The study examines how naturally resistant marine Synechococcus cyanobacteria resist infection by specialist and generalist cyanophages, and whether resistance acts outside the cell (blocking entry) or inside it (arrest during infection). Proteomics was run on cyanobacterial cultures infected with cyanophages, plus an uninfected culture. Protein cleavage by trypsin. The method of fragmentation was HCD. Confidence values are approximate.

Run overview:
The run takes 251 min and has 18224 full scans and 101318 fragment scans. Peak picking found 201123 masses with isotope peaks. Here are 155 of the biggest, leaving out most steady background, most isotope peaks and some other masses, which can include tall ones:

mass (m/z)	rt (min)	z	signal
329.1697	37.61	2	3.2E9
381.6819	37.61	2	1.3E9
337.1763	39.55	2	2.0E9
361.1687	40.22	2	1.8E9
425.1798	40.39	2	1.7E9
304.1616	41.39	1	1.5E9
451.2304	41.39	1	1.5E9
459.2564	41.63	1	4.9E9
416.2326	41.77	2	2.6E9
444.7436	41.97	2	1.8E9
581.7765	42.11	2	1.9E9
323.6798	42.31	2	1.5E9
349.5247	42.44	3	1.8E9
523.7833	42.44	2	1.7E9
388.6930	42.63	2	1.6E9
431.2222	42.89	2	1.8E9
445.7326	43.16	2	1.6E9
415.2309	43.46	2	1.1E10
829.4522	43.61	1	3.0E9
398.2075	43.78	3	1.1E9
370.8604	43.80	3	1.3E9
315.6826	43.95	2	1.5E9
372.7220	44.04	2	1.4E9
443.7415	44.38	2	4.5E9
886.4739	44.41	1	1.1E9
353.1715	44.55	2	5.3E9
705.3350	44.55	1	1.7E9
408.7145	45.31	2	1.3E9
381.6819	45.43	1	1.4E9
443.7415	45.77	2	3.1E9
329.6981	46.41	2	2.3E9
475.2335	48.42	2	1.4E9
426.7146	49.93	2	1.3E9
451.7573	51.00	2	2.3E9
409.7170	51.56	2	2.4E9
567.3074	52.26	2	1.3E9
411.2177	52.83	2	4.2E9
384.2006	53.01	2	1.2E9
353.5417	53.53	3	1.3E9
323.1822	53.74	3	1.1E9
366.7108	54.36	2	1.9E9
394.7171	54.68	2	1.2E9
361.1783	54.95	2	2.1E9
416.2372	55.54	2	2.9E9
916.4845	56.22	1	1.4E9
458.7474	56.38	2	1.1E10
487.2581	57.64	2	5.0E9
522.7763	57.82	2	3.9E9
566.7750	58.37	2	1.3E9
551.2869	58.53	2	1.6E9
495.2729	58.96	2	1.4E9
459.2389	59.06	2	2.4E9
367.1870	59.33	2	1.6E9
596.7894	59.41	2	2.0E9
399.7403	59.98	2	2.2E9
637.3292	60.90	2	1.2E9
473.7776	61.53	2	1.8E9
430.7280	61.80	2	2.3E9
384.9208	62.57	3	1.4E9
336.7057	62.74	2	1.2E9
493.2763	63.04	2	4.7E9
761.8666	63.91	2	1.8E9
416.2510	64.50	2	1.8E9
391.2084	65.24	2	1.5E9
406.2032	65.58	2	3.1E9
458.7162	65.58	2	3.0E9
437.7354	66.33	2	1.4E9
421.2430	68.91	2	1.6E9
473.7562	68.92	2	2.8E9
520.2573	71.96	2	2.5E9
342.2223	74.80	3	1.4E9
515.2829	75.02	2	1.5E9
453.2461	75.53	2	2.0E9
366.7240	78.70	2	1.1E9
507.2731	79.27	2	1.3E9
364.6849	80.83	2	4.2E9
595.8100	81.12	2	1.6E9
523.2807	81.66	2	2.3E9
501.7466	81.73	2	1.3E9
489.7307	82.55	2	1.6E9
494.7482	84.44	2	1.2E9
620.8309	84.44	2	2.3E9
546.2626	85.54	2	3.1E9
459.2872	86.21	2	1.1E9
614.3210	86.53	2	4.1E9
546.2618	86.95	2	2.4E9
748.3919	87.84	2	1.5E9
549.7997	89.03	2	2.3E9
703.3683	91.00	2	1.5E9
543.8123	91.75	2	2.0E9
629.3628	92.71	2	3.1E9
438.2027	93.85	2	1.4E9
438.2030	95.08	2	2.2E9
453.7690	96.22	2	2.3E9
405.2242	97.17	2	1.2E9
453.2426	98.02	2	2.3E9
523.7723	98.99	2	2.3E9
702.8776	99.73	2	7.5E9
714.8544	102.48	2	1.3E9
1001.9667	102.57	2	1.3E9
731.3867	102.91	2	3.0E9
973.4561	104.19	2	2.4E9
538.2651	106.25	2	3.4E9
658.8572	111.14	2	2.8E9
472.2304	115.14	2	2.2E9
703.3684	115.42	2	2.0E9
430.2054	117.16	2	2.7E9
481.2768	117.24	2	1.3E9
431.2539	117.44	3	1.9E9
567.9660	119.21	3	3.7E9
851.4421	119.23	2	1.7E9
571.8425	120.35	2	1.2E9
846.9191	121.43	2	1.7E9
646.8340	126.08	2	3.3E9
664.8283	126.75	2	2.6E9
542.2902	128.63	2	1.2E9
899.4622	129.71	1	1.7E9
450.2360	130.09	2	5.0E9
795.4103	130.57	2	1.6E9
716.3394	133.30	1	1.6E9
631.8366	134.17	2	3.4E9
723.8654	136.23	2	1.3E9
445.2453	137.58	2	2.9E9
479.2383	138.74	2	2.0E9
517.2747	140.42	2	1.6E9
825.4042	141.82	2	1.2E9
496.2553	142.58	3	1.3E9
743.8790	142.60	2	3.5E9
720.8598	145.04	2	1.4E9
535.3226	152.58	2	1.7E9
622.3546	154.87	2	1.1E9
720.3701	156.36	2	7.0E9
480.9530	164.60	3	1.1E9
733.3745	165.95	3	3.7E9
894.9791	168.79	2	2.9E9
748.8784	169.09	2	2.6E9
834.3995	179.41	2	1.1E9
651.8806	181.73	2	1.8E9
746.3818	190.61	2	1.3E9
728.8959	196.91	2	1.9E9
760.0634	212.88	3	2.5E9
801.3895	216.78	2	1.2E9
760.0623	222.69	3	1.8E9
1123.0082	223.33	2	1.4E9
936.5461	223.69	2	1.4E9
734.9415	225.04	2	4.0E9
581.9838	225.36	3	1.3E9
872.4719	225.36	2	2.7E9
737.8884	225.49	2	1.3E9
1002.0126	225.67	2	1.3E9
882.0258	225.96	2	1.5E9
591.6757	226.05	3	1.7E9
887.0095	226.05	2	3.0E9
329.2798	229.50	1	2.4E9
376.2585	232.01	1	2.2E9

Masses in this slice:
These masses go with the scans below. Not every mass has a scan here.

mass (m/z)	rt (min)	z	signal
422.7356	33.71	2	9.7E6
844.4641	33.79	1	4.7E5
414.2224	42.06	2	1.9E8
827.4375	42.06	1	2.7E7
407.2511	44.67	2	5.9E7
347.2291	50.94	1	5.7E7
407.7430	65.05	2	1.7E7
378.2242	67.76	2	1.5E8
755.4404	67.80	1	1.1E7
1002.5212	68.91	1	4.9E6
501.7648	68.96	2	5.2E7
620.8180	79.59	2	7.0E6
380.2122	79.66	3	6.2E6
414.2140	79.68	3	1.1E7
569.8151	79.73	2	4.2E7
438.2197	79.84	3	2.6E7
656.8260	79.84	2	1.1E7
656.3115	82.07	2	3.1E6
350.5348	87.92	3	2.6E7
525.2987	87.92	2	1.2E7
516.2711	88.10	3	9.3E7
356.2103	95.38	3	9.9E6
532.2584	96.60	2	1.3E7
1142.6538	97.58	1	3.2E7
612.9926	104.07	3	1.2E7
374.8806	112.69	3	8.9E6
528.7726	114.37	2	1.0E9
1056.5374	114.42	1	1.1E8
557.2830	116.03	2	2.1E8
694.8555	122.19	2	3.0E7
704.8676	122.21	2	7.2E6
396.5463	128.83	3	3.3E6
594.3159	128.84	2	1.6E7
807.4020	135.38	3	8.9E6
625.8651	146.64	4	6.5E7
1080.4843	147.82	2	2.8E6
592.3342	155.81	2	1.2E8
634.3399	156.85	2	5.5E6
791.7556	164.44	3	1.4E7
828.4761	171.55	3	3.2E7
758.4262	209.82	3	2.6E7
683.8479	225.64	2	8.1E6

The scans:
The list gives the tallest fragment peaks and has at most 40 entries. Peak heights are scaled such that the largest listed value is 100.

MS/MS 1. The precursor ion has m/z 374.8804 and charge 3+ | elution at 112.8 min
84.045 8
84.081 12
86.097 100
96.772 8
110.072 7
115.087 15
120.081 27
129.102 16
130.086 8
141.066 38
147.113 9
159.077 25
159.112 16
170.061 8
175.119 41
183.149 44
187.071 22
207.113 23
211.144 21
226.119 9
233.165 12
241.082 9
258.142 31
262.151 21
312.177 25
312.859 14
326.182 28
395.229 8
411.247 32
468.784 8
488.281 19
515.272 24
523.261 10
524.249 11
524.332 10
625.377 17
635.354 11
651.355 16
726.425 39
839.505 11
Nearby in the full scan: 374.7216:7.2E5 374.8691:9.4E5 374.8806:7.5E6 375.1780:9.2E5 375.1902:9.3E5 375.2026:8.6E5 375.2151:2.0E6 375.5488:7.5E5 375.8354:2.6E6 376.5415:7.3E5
Best match: ADPLTTIVHR (99%)
Interpreted peaks:
ion	m/z
imm L/I	86.097
imm H	110.072
a2	159.077
y1	175.119
internal PL-CO	183.149
b2	187.071
internal PL	211.144
y2	312.177
y8^3+	312.859
y3	411.247
y8^2+	468.784
y4	524.332
y5	625.377
y6	726.425
y7	839.505

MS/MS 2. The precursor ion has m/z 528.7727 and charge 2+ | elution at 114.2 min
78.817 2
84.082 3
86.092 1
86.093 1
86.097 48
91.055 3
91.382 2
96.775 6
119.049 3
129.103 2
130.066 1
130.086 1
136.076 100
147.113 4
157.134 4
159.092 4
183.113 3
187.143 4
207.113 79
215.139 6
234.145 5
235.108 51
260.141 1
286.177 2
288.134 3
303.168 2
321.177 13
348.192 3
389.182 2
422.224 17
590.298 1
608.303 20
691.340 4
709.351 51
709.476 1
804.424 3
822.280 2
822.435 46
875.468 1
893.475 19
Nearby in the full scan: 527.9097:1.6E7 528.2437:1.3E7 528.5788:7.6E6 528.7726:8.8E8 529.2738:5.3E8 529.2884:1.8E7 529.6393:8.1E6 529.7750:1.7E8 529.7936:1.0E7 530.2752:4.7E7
Best match: YAITWTSSK (99%)
Interpreted peaks:
ion	m/z
imm K-NH3	84.082
imm L/I	86.097
y1-H2O	129.103
y1-NH3	130.086
imm Y	136.076
y1	147.113
imm W	159.092
internal IT-CO	187.143
a2	207.113
internal IT	215.139
y2	234.145
b2	235.108
internal TW-CO	260.141
internal AIT	286.177
internal TW	288.134
y3-H2O	303.168
y3	321.177
b3	348.192
internal TWT	389.182
y4	422.224
y5-H2O	590.298
y5	608.303
y6-H2O	691.340
y6	709.351
y7-H2O	804.424
y7	822.435
y8-H2O	875.468
y8	893.475

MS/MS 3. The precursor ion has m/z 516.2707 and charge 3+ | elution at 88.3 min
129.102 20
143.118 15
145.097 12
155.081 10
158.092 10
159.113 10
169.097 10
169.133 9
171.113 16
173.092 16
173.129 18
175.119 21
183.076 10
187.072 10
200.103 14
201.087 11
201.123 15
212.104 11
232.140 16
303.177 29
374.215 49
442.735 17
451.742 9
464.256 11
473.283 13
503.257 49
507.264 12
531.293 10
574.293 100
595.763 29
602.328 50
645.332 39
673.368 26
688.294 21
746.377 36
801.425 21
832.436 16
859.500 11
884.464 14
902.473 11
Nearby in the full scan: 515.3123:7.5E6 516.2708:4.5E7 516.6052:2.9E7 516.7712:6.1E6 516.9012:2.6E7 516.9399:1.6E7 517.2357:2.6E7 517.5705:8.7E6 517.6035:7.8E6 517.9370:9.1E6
Best match: not identified

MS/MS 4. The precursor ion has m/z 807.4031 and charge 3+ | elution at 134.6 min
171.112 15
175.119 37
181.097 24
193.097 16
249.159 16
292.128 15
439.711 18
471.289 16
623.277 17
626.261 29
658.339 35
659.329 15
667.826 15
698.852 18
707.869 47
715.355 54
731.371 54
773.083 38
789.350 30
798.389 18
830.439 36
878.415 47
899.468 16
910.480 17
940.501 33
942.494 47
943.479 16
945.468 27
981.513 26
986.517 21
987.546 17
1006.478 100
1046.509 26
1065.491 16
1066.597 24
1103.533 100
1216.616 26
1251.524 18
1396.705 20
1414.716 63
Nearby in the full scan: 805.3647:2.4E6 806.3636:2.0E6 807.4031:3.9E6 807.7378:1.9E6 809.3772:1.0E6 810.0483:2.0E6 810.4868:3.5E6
Best match: RM[Oxidation]PSAVGYQPTLGTDVGELQER (95%)
Interpreted peaks:
ion	m/z
internal AV	171.112
y1	175.119
internal YQ	292.128
b8^2+	439.711
b6	658.339
b12^2+	659.329
y13-H2O^2+	698.852
y13^2+	707.869
b7	715.355
y6	731.371
y7	830.439
b8	878.415
y8	945.468
b9	1006.478
y9	1046.509
b10	1103.533
y11	1216.616
y13-H2O	1396.705
y13	1414.716

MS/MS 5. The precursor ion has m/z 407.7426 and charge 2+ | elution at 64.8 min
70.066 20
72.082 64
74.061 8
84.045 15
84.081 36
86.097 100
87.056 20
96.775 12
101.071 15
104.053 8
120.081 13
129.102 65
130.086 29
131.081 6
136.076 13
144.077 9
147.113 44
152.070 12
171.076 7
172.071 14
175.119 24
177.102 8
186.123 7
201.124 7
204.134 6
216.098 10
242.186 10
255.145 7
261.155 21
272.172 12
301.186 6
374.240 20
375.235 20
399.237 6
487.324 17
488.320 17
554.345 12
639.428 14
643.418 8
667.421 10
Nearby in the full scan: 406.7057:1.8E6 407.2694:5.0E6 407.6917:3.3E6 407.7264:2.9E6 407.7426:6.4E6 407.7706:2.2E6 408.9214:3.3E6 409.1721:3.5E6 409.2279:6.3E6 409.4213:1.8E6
Best match: [Carbamidomethyl]-GGGVILGGK (65%)
Interpreted peaks:
ion	m/z
imm V	72.082
imm K-NH3	84.081
imm L/I	86.097
a1	87.056
y1-H2O	129.102
y1-NH3	130.086
a2	144.077
y1	147.113
b2	172.071
y2-H2O	186.123
y2	204.134
y3	261.155
y4	374.240
y5	487.324
y7	643.418

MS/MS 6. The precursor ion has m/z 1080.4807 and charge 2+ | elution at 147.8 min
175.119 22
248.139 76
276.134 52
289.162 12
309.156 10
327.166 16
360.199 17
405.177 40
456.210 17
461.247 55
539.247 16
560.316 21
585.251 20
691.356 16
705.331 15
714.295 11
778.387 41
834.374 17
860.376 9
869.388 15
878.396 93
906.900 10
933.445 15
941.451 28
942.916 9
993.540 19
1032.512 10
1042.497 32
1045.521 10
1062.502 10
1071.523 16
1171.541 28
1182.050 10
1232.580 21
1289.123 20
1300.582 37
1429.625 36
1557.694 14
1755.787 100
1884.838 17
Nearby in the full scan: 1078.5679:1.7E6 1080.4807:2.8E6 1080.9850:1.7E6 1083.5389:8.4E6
Best match: [Carbamidomethyl]-AFEPTQEEETYSMVTANR (70%)
Interpreted peaks:
ion	m/z
y1	175.119
a2	248.139
b2	276.134
y2	289.162
internal PTQ-H2O	309.156
internal PTQ	327.166
y3	360.199
b3	405.177
internal EPTQ	456.210
y4	461.247
y5	560.316
internal PTQEE	585.251
y6	691.356
internal PTQEEE	714.295
y7	778.387
b7	860.376
y15-H2O^2+	869.388
y15^2+	878.396
y8	941.451
y16^2+	942.916
y9	1042.497
y10	1171.541
y11	1300.582
y12	1429.625
y13	1557.694
y15	1755.787
y16	1884.838

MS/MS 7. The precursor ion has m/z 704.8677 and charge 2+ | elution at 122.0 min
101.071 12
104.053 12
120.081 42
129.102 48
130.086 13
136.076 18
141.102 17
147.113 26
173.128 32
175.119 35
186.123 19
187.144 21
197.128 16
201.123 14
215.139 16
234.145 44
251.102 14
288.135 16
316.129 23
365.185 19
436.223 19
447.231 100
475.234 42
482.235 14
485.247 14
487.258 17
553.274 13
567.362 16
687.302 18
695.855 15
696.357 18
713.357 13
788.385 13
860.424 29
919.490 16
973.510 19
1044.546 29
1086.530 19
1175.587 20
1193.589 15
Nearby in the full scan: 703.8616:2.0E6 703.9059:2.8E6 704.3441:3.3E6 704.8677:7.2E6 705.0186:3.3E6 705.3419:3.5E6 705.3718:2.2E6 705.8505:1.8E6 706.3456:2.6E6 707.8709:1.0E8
Best match: RVNDEVFLAMSK (99%)
Interpreted peaks:
ion	m/z
imm M	104.053
imm F	120.081
y1-H2O	129.102
y1-NH3	130.086
y1	147.113
y2	234.145
y3	365.185
y4	436.223
b4	485.247
b8^2+	487.258
precursor-H2O^2+	695.855
precursor-NH3^2+	696.357
b6	713.357
b7	860.424
b8	973.510
b9	1044.546
b10	1175.587

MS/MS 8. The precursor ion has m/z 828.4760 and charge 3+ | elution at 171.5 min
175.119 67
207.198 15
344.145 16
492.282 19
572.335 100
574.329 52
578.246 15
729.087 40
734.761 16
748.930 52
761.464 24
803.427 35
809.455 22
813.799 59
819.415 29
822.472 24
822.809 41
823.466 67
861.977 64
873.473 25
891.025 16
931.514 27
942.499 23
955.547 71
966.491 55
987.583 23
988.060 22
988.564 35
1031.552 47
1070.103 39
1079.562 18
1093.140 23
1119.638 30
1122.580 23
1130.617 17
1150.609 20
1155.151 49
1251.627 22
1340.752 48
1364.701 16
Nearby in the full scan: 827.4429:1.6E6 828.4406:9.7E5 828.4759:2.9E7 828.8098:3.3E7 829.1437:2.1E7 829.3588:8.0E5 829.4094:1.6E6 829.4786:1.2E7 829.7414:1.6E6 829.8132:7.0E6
Best match: [Gln->pyro-Glu]-QAVPLLRPERPLVGTGLETQVAR (99%)
Interpreted peaks:
ion	m/z
y1	175.119
b5	492.282
b10^2+	572.335
y5	574.329
y20^3+	734.761
y14^2+	748.930
b7	761.464
precursor-H2O^3+	822.472
precursor-H2O^3+ isotope	822.809
y16^2+	861.977
y8	873.473
b17^2+	891.025
y17-NH3^2+	931.514
b18^2+	955.547
y18-NH3^2+	988.060
y18-NH3^2+ isotope	988.564
y10	1031.552
b20^2+	1070.103
b21^2+	1119.638
y11	1130.617
b22^2+	1155.151
y13	1340.752

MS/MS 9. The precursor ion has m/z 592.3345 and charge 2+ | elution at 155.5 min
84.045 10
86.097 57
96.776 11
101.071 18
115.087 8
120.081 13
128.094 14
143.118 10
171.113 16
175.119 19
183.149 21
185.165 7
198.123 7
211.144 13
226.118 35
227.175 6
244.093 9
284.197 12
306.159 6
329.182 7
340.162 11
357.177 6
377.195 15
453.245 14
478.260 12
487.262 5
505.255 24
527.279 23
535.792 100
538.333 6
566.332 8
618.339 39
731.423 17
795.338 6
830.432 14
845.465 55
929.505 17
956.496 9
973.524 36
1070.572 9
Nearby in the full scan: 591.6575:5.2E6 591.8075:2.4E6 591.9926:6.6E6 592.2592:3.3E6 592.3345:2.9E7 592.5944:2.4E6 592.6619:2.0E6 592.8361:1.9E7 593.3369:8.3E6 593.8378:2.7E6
Best match: unidentified

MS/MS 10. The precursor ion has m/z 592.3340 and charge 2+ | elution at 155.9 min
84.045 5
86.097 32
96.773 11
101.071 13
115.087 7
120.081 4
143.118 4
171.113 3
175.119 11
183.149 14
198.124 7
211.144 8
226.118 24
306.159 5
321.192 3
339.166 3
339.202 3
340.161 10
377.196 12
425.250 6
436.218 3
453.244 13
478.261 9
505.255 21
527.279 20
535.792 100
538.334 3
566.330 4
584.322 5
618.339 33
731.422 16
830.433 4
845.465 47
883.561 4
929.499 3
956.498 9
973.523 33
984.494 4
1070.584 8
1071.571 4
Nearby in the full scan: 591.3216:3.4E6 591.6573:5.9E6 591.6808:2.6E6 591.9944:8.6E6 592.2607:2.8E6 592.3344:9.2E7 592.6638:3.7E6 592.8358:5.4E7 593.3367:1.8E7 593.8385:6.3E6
Best match: no reliable match

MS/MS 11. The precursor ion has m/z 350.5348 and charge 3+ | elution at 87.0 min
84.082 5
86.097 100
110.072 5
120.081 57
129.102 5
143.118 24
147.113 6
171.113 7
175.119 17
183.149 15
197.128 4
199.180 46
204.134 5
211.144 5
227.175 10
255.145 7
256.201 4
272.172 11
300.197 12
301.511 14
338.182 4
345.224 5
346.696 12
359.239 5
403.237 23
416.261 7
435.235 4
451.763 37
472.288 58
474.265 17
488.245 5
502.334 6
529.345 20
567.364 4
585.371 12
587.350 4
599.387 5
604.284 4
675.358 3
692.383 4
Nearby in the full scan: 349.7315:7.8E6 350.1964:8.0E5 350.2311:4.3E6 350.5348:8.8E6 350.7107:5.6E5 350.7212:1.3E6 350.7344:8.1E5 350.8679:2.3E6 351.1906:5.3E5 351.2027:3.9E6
Best match: FPIYTRPR (99%)
Interpreted peaks:
ion	m/z
imm L/I	86.097
imm F	120.081
y1	175.119
internal PI-CO	183.149
internal PI	211.144
y2-NH3	255.145
y2	272.172
y7^3+	301.511
y5-NH3^2+	338.182
y5^2+	346.696
y6^2+	403.237
y7^2+	451.763
y5-NH3	675.358
y5	692.383

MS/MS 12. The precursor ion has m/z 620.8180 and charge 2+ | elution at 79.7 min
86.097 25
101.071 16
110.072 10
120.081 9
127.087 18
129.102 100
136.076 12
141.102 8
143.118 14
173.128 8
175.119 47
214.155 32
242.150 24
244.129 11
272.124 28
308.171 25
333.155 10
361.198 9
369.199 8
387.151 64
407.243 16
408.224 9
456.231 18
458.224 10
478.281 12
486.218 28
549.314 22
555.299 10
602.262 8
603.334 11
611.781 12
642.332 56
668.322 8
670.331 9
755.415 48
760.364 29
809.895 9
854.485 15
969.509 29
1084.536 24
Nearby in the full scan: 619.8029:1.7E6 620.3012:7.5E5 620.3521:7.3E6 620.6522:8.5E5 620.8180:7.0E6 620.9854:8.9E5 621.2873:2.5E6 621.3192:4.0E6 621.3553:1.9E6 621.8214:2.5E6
Best match: [Carbamidomethyl]-VDDVISVSGHR (90%)
Interpreted peaks:
ion	m/z
imm L/I	86.097
imm H	110.072
a1	129.102
y1	175.119
a2	244.129
b2	272.124
y3	369.199
b3	387.151
y4	456.231
a4	458.224
b4	486.218
y5	555.299
y6	642.332
b6-H2O	668.322
y7	755.415
y8	854.485
y9	969.509
y10	1084.536

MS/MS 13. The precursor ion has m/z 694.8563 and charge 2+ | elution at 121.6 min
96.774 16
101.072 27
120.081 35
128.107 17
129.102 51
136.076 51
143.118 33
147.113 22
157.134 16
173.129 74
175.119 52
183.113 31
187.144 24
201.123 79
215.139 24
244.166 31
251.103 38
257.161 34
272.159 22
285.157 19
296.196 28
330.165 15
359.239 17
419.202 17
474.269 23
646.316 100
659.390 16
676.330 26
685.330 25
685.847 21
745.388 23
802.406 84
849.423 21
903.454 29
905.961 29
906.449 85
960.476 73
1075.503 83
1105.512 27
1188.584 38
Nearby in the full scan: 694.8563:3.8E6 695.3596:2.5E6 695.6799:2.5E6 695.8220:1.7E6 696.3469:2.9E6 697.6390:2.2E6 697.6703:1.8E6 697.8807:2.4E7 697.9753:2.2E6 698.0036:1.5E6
Best match: unassigned

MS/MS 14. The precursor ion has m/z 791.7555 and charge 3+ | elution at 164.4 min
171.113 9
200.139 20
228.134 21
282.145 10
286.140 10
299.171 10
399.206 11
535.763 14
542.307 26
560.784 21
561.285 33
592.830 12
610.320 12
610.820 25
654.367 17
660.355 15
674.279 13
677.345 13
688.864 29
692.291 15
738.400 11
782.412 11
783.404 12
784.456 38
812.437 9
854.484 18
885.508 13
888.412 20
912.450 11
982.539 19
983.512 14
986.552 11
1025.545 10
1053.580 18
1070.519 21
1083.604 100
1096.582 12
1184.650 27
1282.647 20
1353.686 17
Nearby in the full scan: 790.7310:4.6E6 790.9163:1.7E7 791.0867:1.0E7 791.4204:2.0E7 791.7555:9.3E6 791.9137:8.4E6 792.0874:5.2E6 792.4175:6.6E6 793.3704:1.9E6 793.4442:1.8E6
Best match: no confident match

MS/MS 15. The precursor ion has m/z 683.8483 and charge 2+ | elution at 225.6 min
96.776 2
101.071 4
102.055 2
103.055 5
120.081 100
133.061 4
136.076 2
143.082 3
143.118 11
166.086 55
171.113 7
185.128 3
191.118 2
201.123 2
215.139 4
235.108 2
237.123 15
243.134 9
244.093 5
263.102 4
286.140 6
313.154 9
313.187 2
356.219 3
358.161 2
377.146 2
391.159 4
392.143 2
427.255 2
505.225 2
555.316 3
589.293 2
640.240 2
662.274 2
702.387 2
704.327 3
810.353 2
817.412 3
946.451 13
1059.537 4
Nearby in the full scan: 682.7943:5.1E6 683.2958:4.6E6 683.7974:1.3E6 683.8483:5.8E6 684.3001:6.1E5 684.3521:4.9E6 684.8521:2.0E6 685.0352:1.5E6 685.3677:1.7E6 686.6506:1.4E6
Best match: LELAQFDELAAF (99%)
Interpreted peaks:
ion	m/z
imm Q	101.071
imm E	102.055
imm F	120.081
internal AA	143.082
y1	166.086
internal LA	185.128
a2	215.139
internal FD-CO	235.108
y2	237.123
b2	243.134
internal FD	263.102
internal LAQ	313.187
b3	356.219
internal DEL	358.161
internal QFD	391.159
internal FDE	392.143
b4	427.255
b5	555.316
b6	702.387
b7	817.412
b8	946.451
b9	1059.537

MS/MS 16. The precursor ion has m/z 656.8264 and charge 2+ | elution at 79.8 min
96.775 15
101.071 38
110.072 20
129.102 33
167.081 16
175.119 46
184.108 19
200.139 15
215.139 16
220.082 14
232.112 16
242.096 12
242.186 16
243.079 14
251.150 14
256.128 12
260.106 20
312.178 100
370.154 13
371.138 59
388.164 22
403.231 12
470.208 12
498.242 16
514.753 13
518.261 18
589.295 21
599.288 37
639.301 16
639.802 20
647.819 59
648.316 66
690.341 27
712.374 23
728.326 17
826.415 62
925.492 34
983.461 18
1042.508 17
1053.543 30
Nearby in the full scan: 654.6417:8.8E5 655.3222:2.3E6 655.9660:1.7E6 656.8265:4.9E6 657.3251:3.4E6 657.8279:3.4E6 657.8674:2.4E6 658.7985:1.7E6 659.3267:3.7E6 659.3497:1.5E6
Best match: QMQVNLTADHR (99%)
Interpreted peaks:
ion	m/z
a1	101.071
imm H	110.072
y1	175.119
internal LT	215.139
a2	232.112
b2-H2O	242.096
b2-NH3	243.079
b2	260.106
y2	312.178
b3-H2O	370.154
b3-NH3	371.138
b3	388.164
b4-NH3	470.208
y4	498.242
y5	599.288
precursor-H2O^2+	647.819
precursor-NH3^2+	648.316
y6	712.374
y7	826.415
y8	925.492
b9-H2O	983.461
y9	1053.543

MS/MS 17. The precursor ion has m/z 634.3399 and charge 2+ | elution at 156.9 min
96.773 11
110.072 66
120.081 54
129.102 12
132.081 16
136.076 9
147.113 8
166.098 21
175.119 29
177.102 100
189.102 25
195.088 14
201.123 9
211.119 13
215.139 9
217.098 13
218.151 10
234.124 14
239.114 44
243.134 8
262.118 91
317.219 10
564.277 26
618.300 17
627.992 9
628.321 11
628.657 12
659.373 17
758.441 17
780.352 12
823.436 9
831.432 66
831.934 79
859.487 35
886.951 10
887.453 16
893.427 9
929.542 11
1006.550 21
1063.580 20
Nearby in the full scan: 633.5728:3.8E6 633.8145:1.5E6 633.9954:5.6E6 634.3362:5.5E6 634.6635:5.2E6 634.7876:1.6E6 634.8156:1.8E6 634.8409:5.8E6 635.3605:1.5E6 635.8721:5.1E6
Best match: [Carbamidomethyl]-FGFTVENVVAK (85%)
Interpreted peaks:
ion	m/z
imm F	120.081
y1-H2O	129.102
y1	147.113
a1	177.102
y2-NH3	201.123
y2	218.151
a2	234.124
b2	262.118
y3	317.219
y6	659.373
y7	758.441
y8	859.487
y9	1006.550
y10	1063.580

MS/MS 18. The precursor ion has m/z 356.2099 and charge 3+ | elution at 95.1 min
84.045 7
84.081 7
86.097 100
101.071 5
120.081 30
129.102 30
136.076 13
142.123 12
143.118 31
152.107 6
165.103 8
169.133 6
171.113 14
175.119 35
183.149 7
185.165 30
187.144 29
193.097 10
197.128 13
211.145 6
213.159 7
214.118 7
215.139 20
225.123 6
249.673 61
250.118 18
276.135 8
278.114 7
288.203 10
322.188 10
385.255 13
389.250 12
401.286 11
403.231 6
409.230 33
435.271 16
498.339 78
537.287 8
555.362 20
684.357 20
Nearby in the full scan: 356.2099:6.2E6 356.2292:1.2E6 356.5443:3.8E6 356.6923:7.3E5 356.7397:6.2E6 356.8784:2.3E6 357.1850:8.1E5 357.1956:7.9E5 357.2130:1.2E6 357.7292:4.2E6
Best match: LVAVFQPHR (85%)
Interpreted peaks:
ion	m/z
imm Q-NH3	84.045
imm L/I	86.097
imm Q	101.071
imm F	120.081
y1	175.119
a2	185.165
b2	213.159
y3	409.230
y4	537.287
y5	684.357

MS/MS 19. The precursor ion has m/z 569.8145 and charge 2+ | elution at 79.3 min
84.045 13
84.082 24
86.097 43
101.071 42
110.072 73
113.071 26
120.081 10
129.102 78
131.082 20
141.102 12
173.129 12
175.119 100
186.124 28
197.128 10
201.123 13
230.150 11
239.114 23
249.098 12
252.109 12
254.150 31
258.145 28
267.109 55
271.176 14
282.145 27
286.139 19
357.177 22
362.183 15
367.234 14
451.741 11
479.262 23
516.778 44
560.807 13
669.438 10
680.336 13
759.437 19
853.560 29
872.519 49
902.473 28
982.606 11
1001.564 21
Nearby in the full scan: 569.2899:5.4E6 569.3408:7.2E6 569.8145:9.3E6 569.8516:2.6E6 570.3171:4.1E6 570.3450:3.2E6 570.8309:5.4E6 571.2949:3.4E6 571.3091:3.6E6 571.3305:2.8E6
Best match: HELATVVVDR (90%)
Interpreted peaks:
ion	m/z
imm E-H2O	84.045
imm L/I	86.097
imm H	110.072
internal TV-CO	173.129
y1	175.119
internal TV	201.123
a2	239.114
b2-H2O	249.098
b2	267.109
b3-H2O	362.183
precursor-H2O^2+	560.807
y7	759.437
y8	872.519
y9	1001.564

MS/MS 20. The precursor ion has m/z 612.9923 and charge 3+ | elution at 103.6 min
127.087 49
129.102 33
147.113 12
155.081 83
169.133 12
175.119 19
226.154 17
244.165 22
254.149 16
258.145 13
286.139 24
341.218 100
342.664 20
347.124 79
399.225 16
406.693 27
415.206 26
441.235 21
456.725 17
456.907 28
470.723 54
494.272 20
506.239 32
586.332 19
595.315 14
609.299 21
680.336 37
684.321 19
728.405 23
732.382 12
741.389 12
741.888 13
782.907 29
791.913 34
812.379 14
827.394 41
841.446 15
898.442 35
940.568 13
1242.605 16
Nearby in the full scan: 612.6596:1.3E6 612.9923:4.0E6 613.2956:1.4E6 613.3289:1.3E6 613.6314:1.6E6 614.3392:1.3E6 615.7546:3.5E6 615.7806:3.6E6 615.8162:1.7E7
Best match: no confident match

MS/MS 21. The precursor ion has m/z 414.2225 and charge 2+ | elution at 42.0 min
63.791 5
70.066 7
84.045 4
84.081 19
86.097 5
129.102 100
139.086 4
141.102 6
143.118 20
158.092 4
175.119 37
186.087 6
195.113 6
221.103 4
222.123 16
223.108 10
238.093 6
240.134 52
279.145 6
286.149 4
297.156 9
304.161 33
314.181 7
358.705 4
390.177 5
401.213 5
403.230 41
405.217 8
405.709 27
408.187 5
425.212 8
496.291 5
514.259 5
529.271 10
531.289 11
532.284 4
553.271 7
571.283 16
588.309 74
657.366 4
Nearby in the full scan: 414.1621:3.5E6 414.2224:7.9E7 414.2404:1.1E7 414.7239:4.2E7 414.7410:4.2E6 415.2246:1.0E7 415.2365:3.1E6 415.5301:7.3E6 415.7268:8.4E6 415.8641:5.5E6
Best match: [Gln->pyro-Glu]-QKGQVER (99%)
Interpreted peaks:
ion	m/z
a1	84.045
imm K-NH3	84.081
y1-NH3	158.092
y1	175.119
internal GQ	186.087
b2-H2O	222.123
b2-NH3	223.108
b2	240.134
b3-H2O	279.145
y2-H2O	286.149
b3	297.156
y2	304.161
internal KGQ	314.181
y6^2+	358.705
y3	403.230
precursor-H2O^2+	405.217
precursor-NH3^2+	405.709
b4-NH3	408.187
b4	425.212
y4-NH3	514.259
y4	531.289
y5-NH3	571.283
y5	588.309

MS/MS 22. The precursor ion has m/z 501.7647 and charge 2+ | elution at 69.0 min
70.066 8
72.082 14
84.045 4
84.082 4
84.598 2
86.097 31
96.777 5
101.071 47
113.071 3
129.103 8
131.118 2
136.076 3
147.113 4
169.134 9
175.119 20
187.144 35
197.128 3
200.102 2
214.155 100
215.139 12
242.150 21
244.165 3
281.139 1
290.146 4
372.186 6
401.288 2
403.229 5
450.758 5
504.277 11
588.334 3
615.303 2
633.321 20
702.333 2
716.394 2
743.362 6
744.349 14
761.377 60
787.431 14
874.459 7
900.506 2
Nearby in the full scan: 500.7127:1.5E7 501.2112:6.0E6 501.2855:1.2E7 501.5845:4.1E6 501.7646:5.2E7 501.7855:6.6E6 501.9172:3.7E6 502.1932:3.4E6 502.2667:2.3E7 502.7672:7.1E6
Best match: [Carbamidomethyl]-ALQETIDR (85%)
Interpreted peaks:
ion	m/z
imm E-H2O	84.045
imm L/I	86.097
a1	101.071
y1	175.119
internal TI-CO	187.144
internal TI-H2O	197.128
a2	214.155
internal TI	215.139
b2	242.150
y2	290.146
y6-H2O^2+	372.186
y3	403.229
y4	504.277
y5-H2O	615.303
y5	633.321
y6-H2O	743.362
y6-NH3	744.349
y6	761.377
y7	874.459

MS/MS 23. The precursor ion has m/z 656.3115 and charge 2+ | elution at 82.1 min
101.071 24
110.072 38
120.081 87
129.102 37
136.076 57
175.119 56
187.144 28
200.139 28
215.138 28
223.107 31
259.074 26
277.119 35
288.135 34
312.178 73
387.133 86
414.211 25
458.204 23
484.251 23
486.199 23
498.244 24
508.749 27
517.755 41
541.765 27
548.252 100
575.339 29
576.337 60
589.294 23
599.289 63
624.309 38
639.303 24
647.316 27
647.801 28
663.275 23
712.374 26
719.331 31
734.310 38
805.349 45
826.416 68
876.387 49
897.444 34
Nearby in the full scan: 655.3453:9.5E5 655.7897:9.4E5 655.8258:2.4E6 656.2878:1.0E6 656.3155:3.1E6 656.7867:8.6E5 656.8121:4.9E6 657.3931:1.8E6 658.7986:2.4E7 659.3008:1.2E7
Relative to scan 16, the neutral mass is about 1.03 Da lighter. Shared peaks include that scan's y1, y2, y4, y5, y6 and y7. Shifted by that mass: that scan's b2 to 259.074, b3 to 387.133.
Best match: [Gln->pyro-Glu]-QM[Oxidation]QVNLTADHR (99%)
Interpreted peaks:
ion	m/z
imm Q	101.071
imm H	110.072
y1	175.119
b2	259.074
y2	312.178
b3	387.133
a4	458.204
b4	486.199
y4	498.244
y5	599.289
precursor-CH4SO^2+	624.309
precursor-NH3^2+	647.801
y6	712.374
y7	826.416

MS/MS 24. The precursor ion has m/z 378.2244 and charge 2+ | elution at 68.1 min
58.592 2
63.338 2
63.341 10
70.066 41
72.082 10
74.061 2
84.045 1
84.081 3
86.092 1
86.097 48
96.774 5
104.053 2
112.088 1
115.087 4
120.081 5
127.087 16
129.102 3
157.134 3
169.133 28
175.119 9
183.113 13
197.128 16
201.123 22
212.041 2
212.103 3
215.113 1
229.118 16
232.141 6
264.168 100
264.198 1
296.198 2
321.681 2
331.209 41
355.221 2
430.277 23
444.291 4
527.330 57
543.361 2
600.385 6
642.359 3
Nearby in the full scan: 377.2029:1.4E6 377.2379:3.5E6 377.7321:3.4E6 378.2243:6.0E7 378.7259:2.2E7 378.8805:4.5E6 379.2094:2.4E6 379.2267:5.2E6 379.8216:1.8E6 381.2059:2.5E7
Best match: LDPVVGR (95%)
Interpreted peaks:
ion	m/z
imm P	70.066
imm V	72.082
imm L/I	86.097
imm R-NH3	112.088
internal PV-CO	169.133
y1	175.119
internal PV	197.128
a2	201.123
y2-NH3	215.113
b2	229.118
y2	232.141
y5^2+	264.168
internal PVV	296.198
y6^2+	321.681
y3	331.209
y4	430.277
y5	527.330
y6	642.359

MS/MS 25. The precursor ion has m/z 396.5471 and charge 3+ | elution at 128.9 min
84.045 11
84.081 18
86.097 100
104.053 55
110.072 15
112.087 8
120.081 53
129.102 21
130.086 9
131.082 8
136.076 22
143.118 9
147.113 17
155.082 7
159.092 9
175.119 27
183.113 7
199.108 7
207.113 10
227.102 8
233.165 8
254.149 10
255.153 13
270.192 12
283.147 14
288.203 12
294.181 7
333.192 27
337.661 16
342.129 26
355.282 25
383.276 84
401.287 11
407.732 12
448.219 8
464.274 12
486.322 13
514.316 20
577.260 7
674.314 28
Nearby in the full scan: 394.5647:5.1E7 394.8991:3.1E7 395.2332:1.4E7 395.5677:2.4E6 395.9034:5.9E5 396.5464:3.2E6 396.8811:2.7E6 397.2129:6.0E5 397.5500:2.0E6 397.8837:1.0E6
Best match: RLLMPEDWK (99%)
Interpreted peaks:
ion	m/z
imm E-H2O	84.045
imm K-NH3	84.081
imm L/I	86.097
imm M	104.053
imm R-NH3	112.087
y1-H2O	129.102
y1-NH3	130.086
y1	147.113
imm W	159.092
internal PE-CO	199.108
internal PE	227.102
b2	270.192
y2	333.192
y5^2+	337.661
internal PED	342.129
a3	355.282
b3	383.276
y3	448.219
a4	486.322
b4	514.316
y4	577.260
y5	674.314

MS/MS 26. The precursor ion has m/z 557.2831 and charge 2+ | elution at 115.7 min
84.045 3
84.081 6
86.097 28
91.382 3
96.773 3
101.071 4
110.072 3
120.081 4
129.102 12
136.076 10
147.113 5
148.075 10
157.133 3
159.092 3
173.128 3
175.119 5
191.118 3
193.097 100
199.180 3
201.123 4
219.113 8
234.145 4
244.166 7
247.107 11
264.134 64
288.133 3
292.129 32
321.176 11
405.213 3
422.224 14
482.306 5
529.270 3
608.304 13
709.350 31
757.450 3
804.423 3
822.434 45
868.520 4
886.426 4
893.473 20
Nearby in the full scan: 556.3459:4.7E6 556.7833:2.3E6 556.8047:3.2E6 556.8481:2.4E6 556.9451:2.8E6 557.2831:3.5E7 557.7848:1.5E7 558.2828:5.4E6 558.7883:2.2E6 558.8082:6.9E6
Against scan 2, this peptide measures about 57.02 Da heavier. The peaks in common include scan 2's y1, y2, y3, y4, y5, y6, y7 and y8. Shifted by that mass: that scan's b2 to 292.129, b3 to 405.213.
Best match: [Carbamidomethyl]-YAITWTSSK (80%)
Interpreted peaks:
ion	m/z
imm K-NH3	84.081
imm L/I	86.097
y1-H2O	129.102
imm Y	136.076
y1	147.113
imm W	159.092
a1	193.097
y2	234.145
a2	264.134
internal TW	288.133
b2	292.129
y3	321.176
b3	405.213
y4	422.224
y5	608.304
y6	709.350
y7-H2O	804.423
y7	822.434
y8	893.473

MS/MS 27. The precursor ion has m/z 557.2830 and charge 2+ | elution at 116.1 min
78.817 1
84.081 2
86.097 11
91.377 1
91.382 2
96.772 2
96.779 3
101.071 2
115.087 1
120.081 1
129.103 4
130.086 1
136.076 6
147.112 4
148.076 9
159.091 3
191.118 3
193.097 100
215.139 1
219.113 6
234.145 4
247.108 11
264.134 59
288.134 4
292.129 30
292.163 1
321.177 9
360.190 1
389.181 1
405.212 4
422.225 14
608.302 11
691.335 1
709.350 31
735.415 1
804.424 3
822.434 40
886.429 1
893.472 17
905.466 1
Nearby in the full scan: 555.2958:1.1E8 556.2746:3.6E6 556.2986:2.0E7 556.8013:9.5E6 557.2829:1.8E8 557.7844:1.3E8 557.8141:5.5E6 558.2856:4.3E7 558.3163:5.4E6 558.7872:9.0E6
Against scan 2, the neutral mass is about 57.02 Da heavier. Shared peaks include scan 2's y1, y2, y3, y4, y5, y6, y7 and y8. Shifted by that mass: that scan's b2 to 292.129, b3 to 405.212.
Best match: [Carbamidomethyl]-YAITWTSSK (80%)
Interpreted peaks:
ion	m/z
imm K-NH3	84.081
imm L/I	86.097
y1-H2O	129.103
y1-NH3	130.086
imm Y	136.076
y1	147.112
imm W	159.091
a1	193.097
internal IT	215.139
y2	234.145
a2	264.134
internal TW	288.134
b2	292.129
y3	321.177
internal TWT	389.181
b3	405.212
y4	422.225
y5	608.302
y6-H2O	691.335
y6	709.350
y7-H2O	804.424
y7	822.434
y8	893.472

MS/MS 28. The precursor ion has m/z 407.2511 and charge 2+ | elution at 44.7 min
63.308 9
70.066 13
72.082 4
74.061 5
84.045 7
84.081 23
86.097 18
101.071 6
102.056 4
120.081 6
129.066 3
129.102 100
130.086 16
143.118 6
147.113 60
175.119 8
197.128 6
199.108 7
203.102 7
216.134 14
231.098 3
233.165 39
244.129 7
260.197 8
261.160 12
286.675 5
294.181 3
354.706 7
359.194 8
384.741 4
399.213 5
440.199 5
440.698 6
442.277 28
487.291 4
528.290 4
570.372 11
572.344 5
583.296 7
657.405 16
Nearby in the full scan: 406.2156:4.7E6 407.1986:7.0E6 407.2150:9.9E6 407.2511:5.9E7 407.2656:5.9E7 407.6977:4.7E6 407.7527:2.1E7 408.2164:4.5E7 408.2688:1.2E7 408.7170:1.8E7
Best match: [Carbamidomethyl]-VSKPGLR (75%)
Interpreted peaks:
ion	m/z
imm P	70.066
imm V	72.082
imm K-NH3	84.081
imm L/I	86.097
a1	129.102
y1	175.119
a2	216.134
b2	244.129
y4	442.277
y5	570.372
y6	657.405

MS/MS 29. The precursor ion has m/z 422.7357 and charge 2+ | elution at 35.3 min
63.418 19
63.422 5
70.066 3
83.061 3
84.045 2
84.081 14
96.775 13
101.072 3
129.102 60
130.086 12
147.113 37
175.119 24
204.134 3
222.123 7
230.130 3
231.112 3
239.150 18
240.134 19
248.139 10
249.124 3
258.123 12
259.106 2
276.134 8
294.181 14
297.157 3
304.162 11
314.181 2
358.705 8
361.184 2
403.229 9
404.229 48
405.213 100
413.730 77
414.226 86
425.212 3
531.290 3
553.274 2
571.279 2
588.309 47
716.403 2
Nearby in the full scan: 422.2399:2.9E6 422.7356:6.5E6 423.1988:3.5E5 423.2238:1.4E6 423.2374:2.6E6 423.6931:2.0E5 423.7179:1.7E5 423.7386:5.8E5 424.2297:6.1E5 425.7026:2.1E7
Against scan 21, this peptide measures about 17.03 Da heavier. The peaks in common include that scan's y1, y2, y3, y4, y5 and y6^2+. Shifted by that mass: scan 21's b3 to 314.181.
Best match: QKGQVER (99%)
Interpreted peaks:
ion	m/z
imm E-H2O	84.045
imm K-NH3	84.081
a1	101.072
y1	175.119
b2-H2O	239.150
b2-NH3	240.134
b3-NH3	297.157
y2	304.162
b3	314.181
y6^2+	358.705
y3	403.229
precursor-H2O^2+	413.730
precursor-NH3^2+	414.226
b4-NH3	425.212
y4	531.290
y5-NH3	571.279
y5	588.309
y6	716.403

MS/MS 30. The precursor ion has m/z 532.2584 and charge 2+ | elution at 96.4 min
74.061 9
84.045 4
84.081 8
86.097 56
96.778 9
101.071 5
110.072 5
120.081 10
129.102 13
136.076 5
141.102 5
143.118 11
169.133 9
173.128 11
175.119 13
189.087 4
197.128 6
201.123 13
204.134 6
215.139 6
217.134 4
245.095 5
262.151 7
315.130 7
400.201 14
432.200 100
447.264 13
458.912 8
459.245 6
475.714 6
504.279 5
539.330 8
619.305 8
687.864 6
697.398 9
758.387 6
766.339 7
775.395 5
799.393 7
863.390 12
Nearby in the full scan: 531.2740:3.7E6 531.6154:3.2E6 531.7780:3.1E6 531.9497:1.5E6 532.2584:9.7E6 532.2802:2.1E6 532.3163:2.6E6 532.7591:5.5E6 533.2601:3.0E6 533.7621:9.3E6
Best match: LSPM[Oxidation]DLESR (70%); else LSPM[Oxidation]DIESR (30%)
The sequence fits with Ile and with Leu.
Interpreted peaks, taking the likeliest candidate:
ion	m/z
imm E-H2O	84.045
imm L/I	86.097
a2	173.128
y1	175.119
b2	201.123
internal PM[Oxidation]	245.095
y2	262.151
y7-CH4SO^2+	400.201
y7^2+	432.200
y8^2+	475.714
y4	504.279
y5	619.305
y6	766.339
y7-CH4SO	799.393
y7	863.390

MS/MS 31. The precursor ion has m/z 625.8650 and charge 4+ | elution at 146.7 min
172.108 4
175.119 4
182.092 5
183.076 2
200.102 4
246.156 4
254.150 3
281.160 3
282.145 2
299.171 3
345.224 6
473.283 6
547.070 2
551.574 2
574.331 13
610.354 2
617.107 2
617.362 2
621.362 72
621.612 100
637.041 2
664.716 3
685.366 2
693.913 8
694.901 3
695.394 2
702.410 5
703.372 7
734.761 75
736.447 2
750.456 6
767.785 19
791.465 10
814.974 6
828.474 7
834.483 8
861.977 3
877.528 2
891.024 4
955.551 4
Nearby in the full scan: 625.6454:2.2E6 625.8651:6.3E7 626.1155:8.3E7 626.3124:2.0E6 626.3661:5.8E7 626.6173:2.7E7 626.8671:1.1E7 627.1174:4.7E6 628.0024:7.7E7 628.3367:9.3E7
Relative to scan 8, the neutral mass is about 17.02 Da heavier. Recurring here: that scan's y1, y5, y16^2+ and y20^3+.
Best match: QAVPLLRPERPLVGTGLETQVAR (99%)
Interpreted peaks:
ion	m/z
a2	172.108
y1	175.119
b2-H2O	182.092
b2-NH3	183.076
b2	200.102
y2	246.156
b3-H2O	281.160
b3-NH3	282.145
b3	299.171
y3	345.224
y4	473.283
y5	574.331
precursor-H2O^4+	621.362
precursor-NH3^4+	621.612
y18^3+	664.716
y6-H2O	685.366
y19^3+	702.410
y6	703.372
y20^3+	734.761
y21^3+	767.785
y22^3+	791.465
b16-NH3^2+	834.483
y16^2+	861.977
b17-NH3^2+	891.024
b18-NH3^2+	955.551

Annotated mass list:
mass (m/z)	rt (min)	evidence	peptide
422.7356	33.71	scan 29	QKGQVER
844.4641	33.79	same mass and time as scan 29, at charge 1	QKGQVER
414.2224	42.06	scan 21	[Gln->pyro-Glu]-QKGQVER
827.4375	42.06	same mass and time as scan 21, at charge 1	[Gln->pyro-Glu]-QKGQVER
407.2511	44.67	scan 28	[Carbamidomethyl]-VSKPGLR (uncertain)
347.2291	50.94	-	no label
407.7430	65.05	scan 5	[Carbamidomethyl]-GGGVILGGK (uncertain)
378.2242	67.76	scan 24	LDPVVGR
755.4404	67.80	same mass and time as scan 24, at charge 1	LDPVVGR
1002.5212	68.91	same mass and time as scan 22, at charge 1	[Carbamidomethyl]-ALQETIDR
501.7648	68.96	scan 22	[Carbamidomethyl]-ALQETIDR
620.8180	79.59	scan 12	[Carbamidomethyl]-VDDVISVSGHR
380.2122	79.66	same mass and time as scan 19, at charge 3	HELATVVVDR
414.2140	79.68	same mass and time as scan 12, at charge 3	[Carbamidomethyl]-VDDVISVSGHR
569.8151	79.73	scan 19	HELATVVVDR
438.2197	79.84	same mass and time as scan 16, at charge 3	QMQVNLTADHR
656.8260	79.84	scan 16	QMQVNLTADHR
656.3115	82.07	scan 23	[Gln->pyro-Glu]-QM[Oxidation]QVNLTADHR
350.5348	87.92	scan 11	FPIYTRPR
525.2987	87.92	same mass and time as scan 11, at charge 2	FPIYTRPR
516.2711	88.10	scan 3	no label
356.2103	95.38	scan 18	LVAVFQPHR
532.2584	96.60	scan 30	LSPM[Oxidation]DLESR (I or L uncertain)
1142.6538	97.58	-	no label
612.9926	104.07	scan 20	no label
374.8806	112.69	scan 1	ADPLTTIVHR
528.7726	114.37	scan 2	YAITWTSSK
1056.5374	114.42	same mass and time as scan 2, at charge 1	YAITWTSSK
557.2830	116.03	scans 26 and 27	[Carbamidomethyl]-YAITWTSSK (uncertain)
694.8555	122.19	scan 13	no label
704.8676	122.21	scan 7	RVNDEVFLAMSK
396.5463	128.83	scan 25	RLLMPEDWK
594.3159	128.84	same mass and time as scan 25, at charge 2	RLLMPEDWK
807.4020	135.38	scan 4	RM[Oxidation]PSAVGYQPTLGTDVGELQER
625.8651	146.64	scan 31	QAVPLLRPERPLVGTGLETQVAR
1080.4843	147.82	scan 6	[Carbamidomethyl]-AFEPTQEEETYSMVTANR (uncertain)
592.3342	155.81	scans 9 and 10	no label
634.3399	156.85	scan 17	[Carbamidomethyl]-FGFTVENVVAK
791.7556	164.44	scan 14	no label
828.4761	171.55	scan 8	[Gln->pyro-Glu]-QAVPLLRPERPLVGTGLETQVAR
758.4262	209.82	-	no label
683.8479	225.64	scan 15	LELAQFDELAAF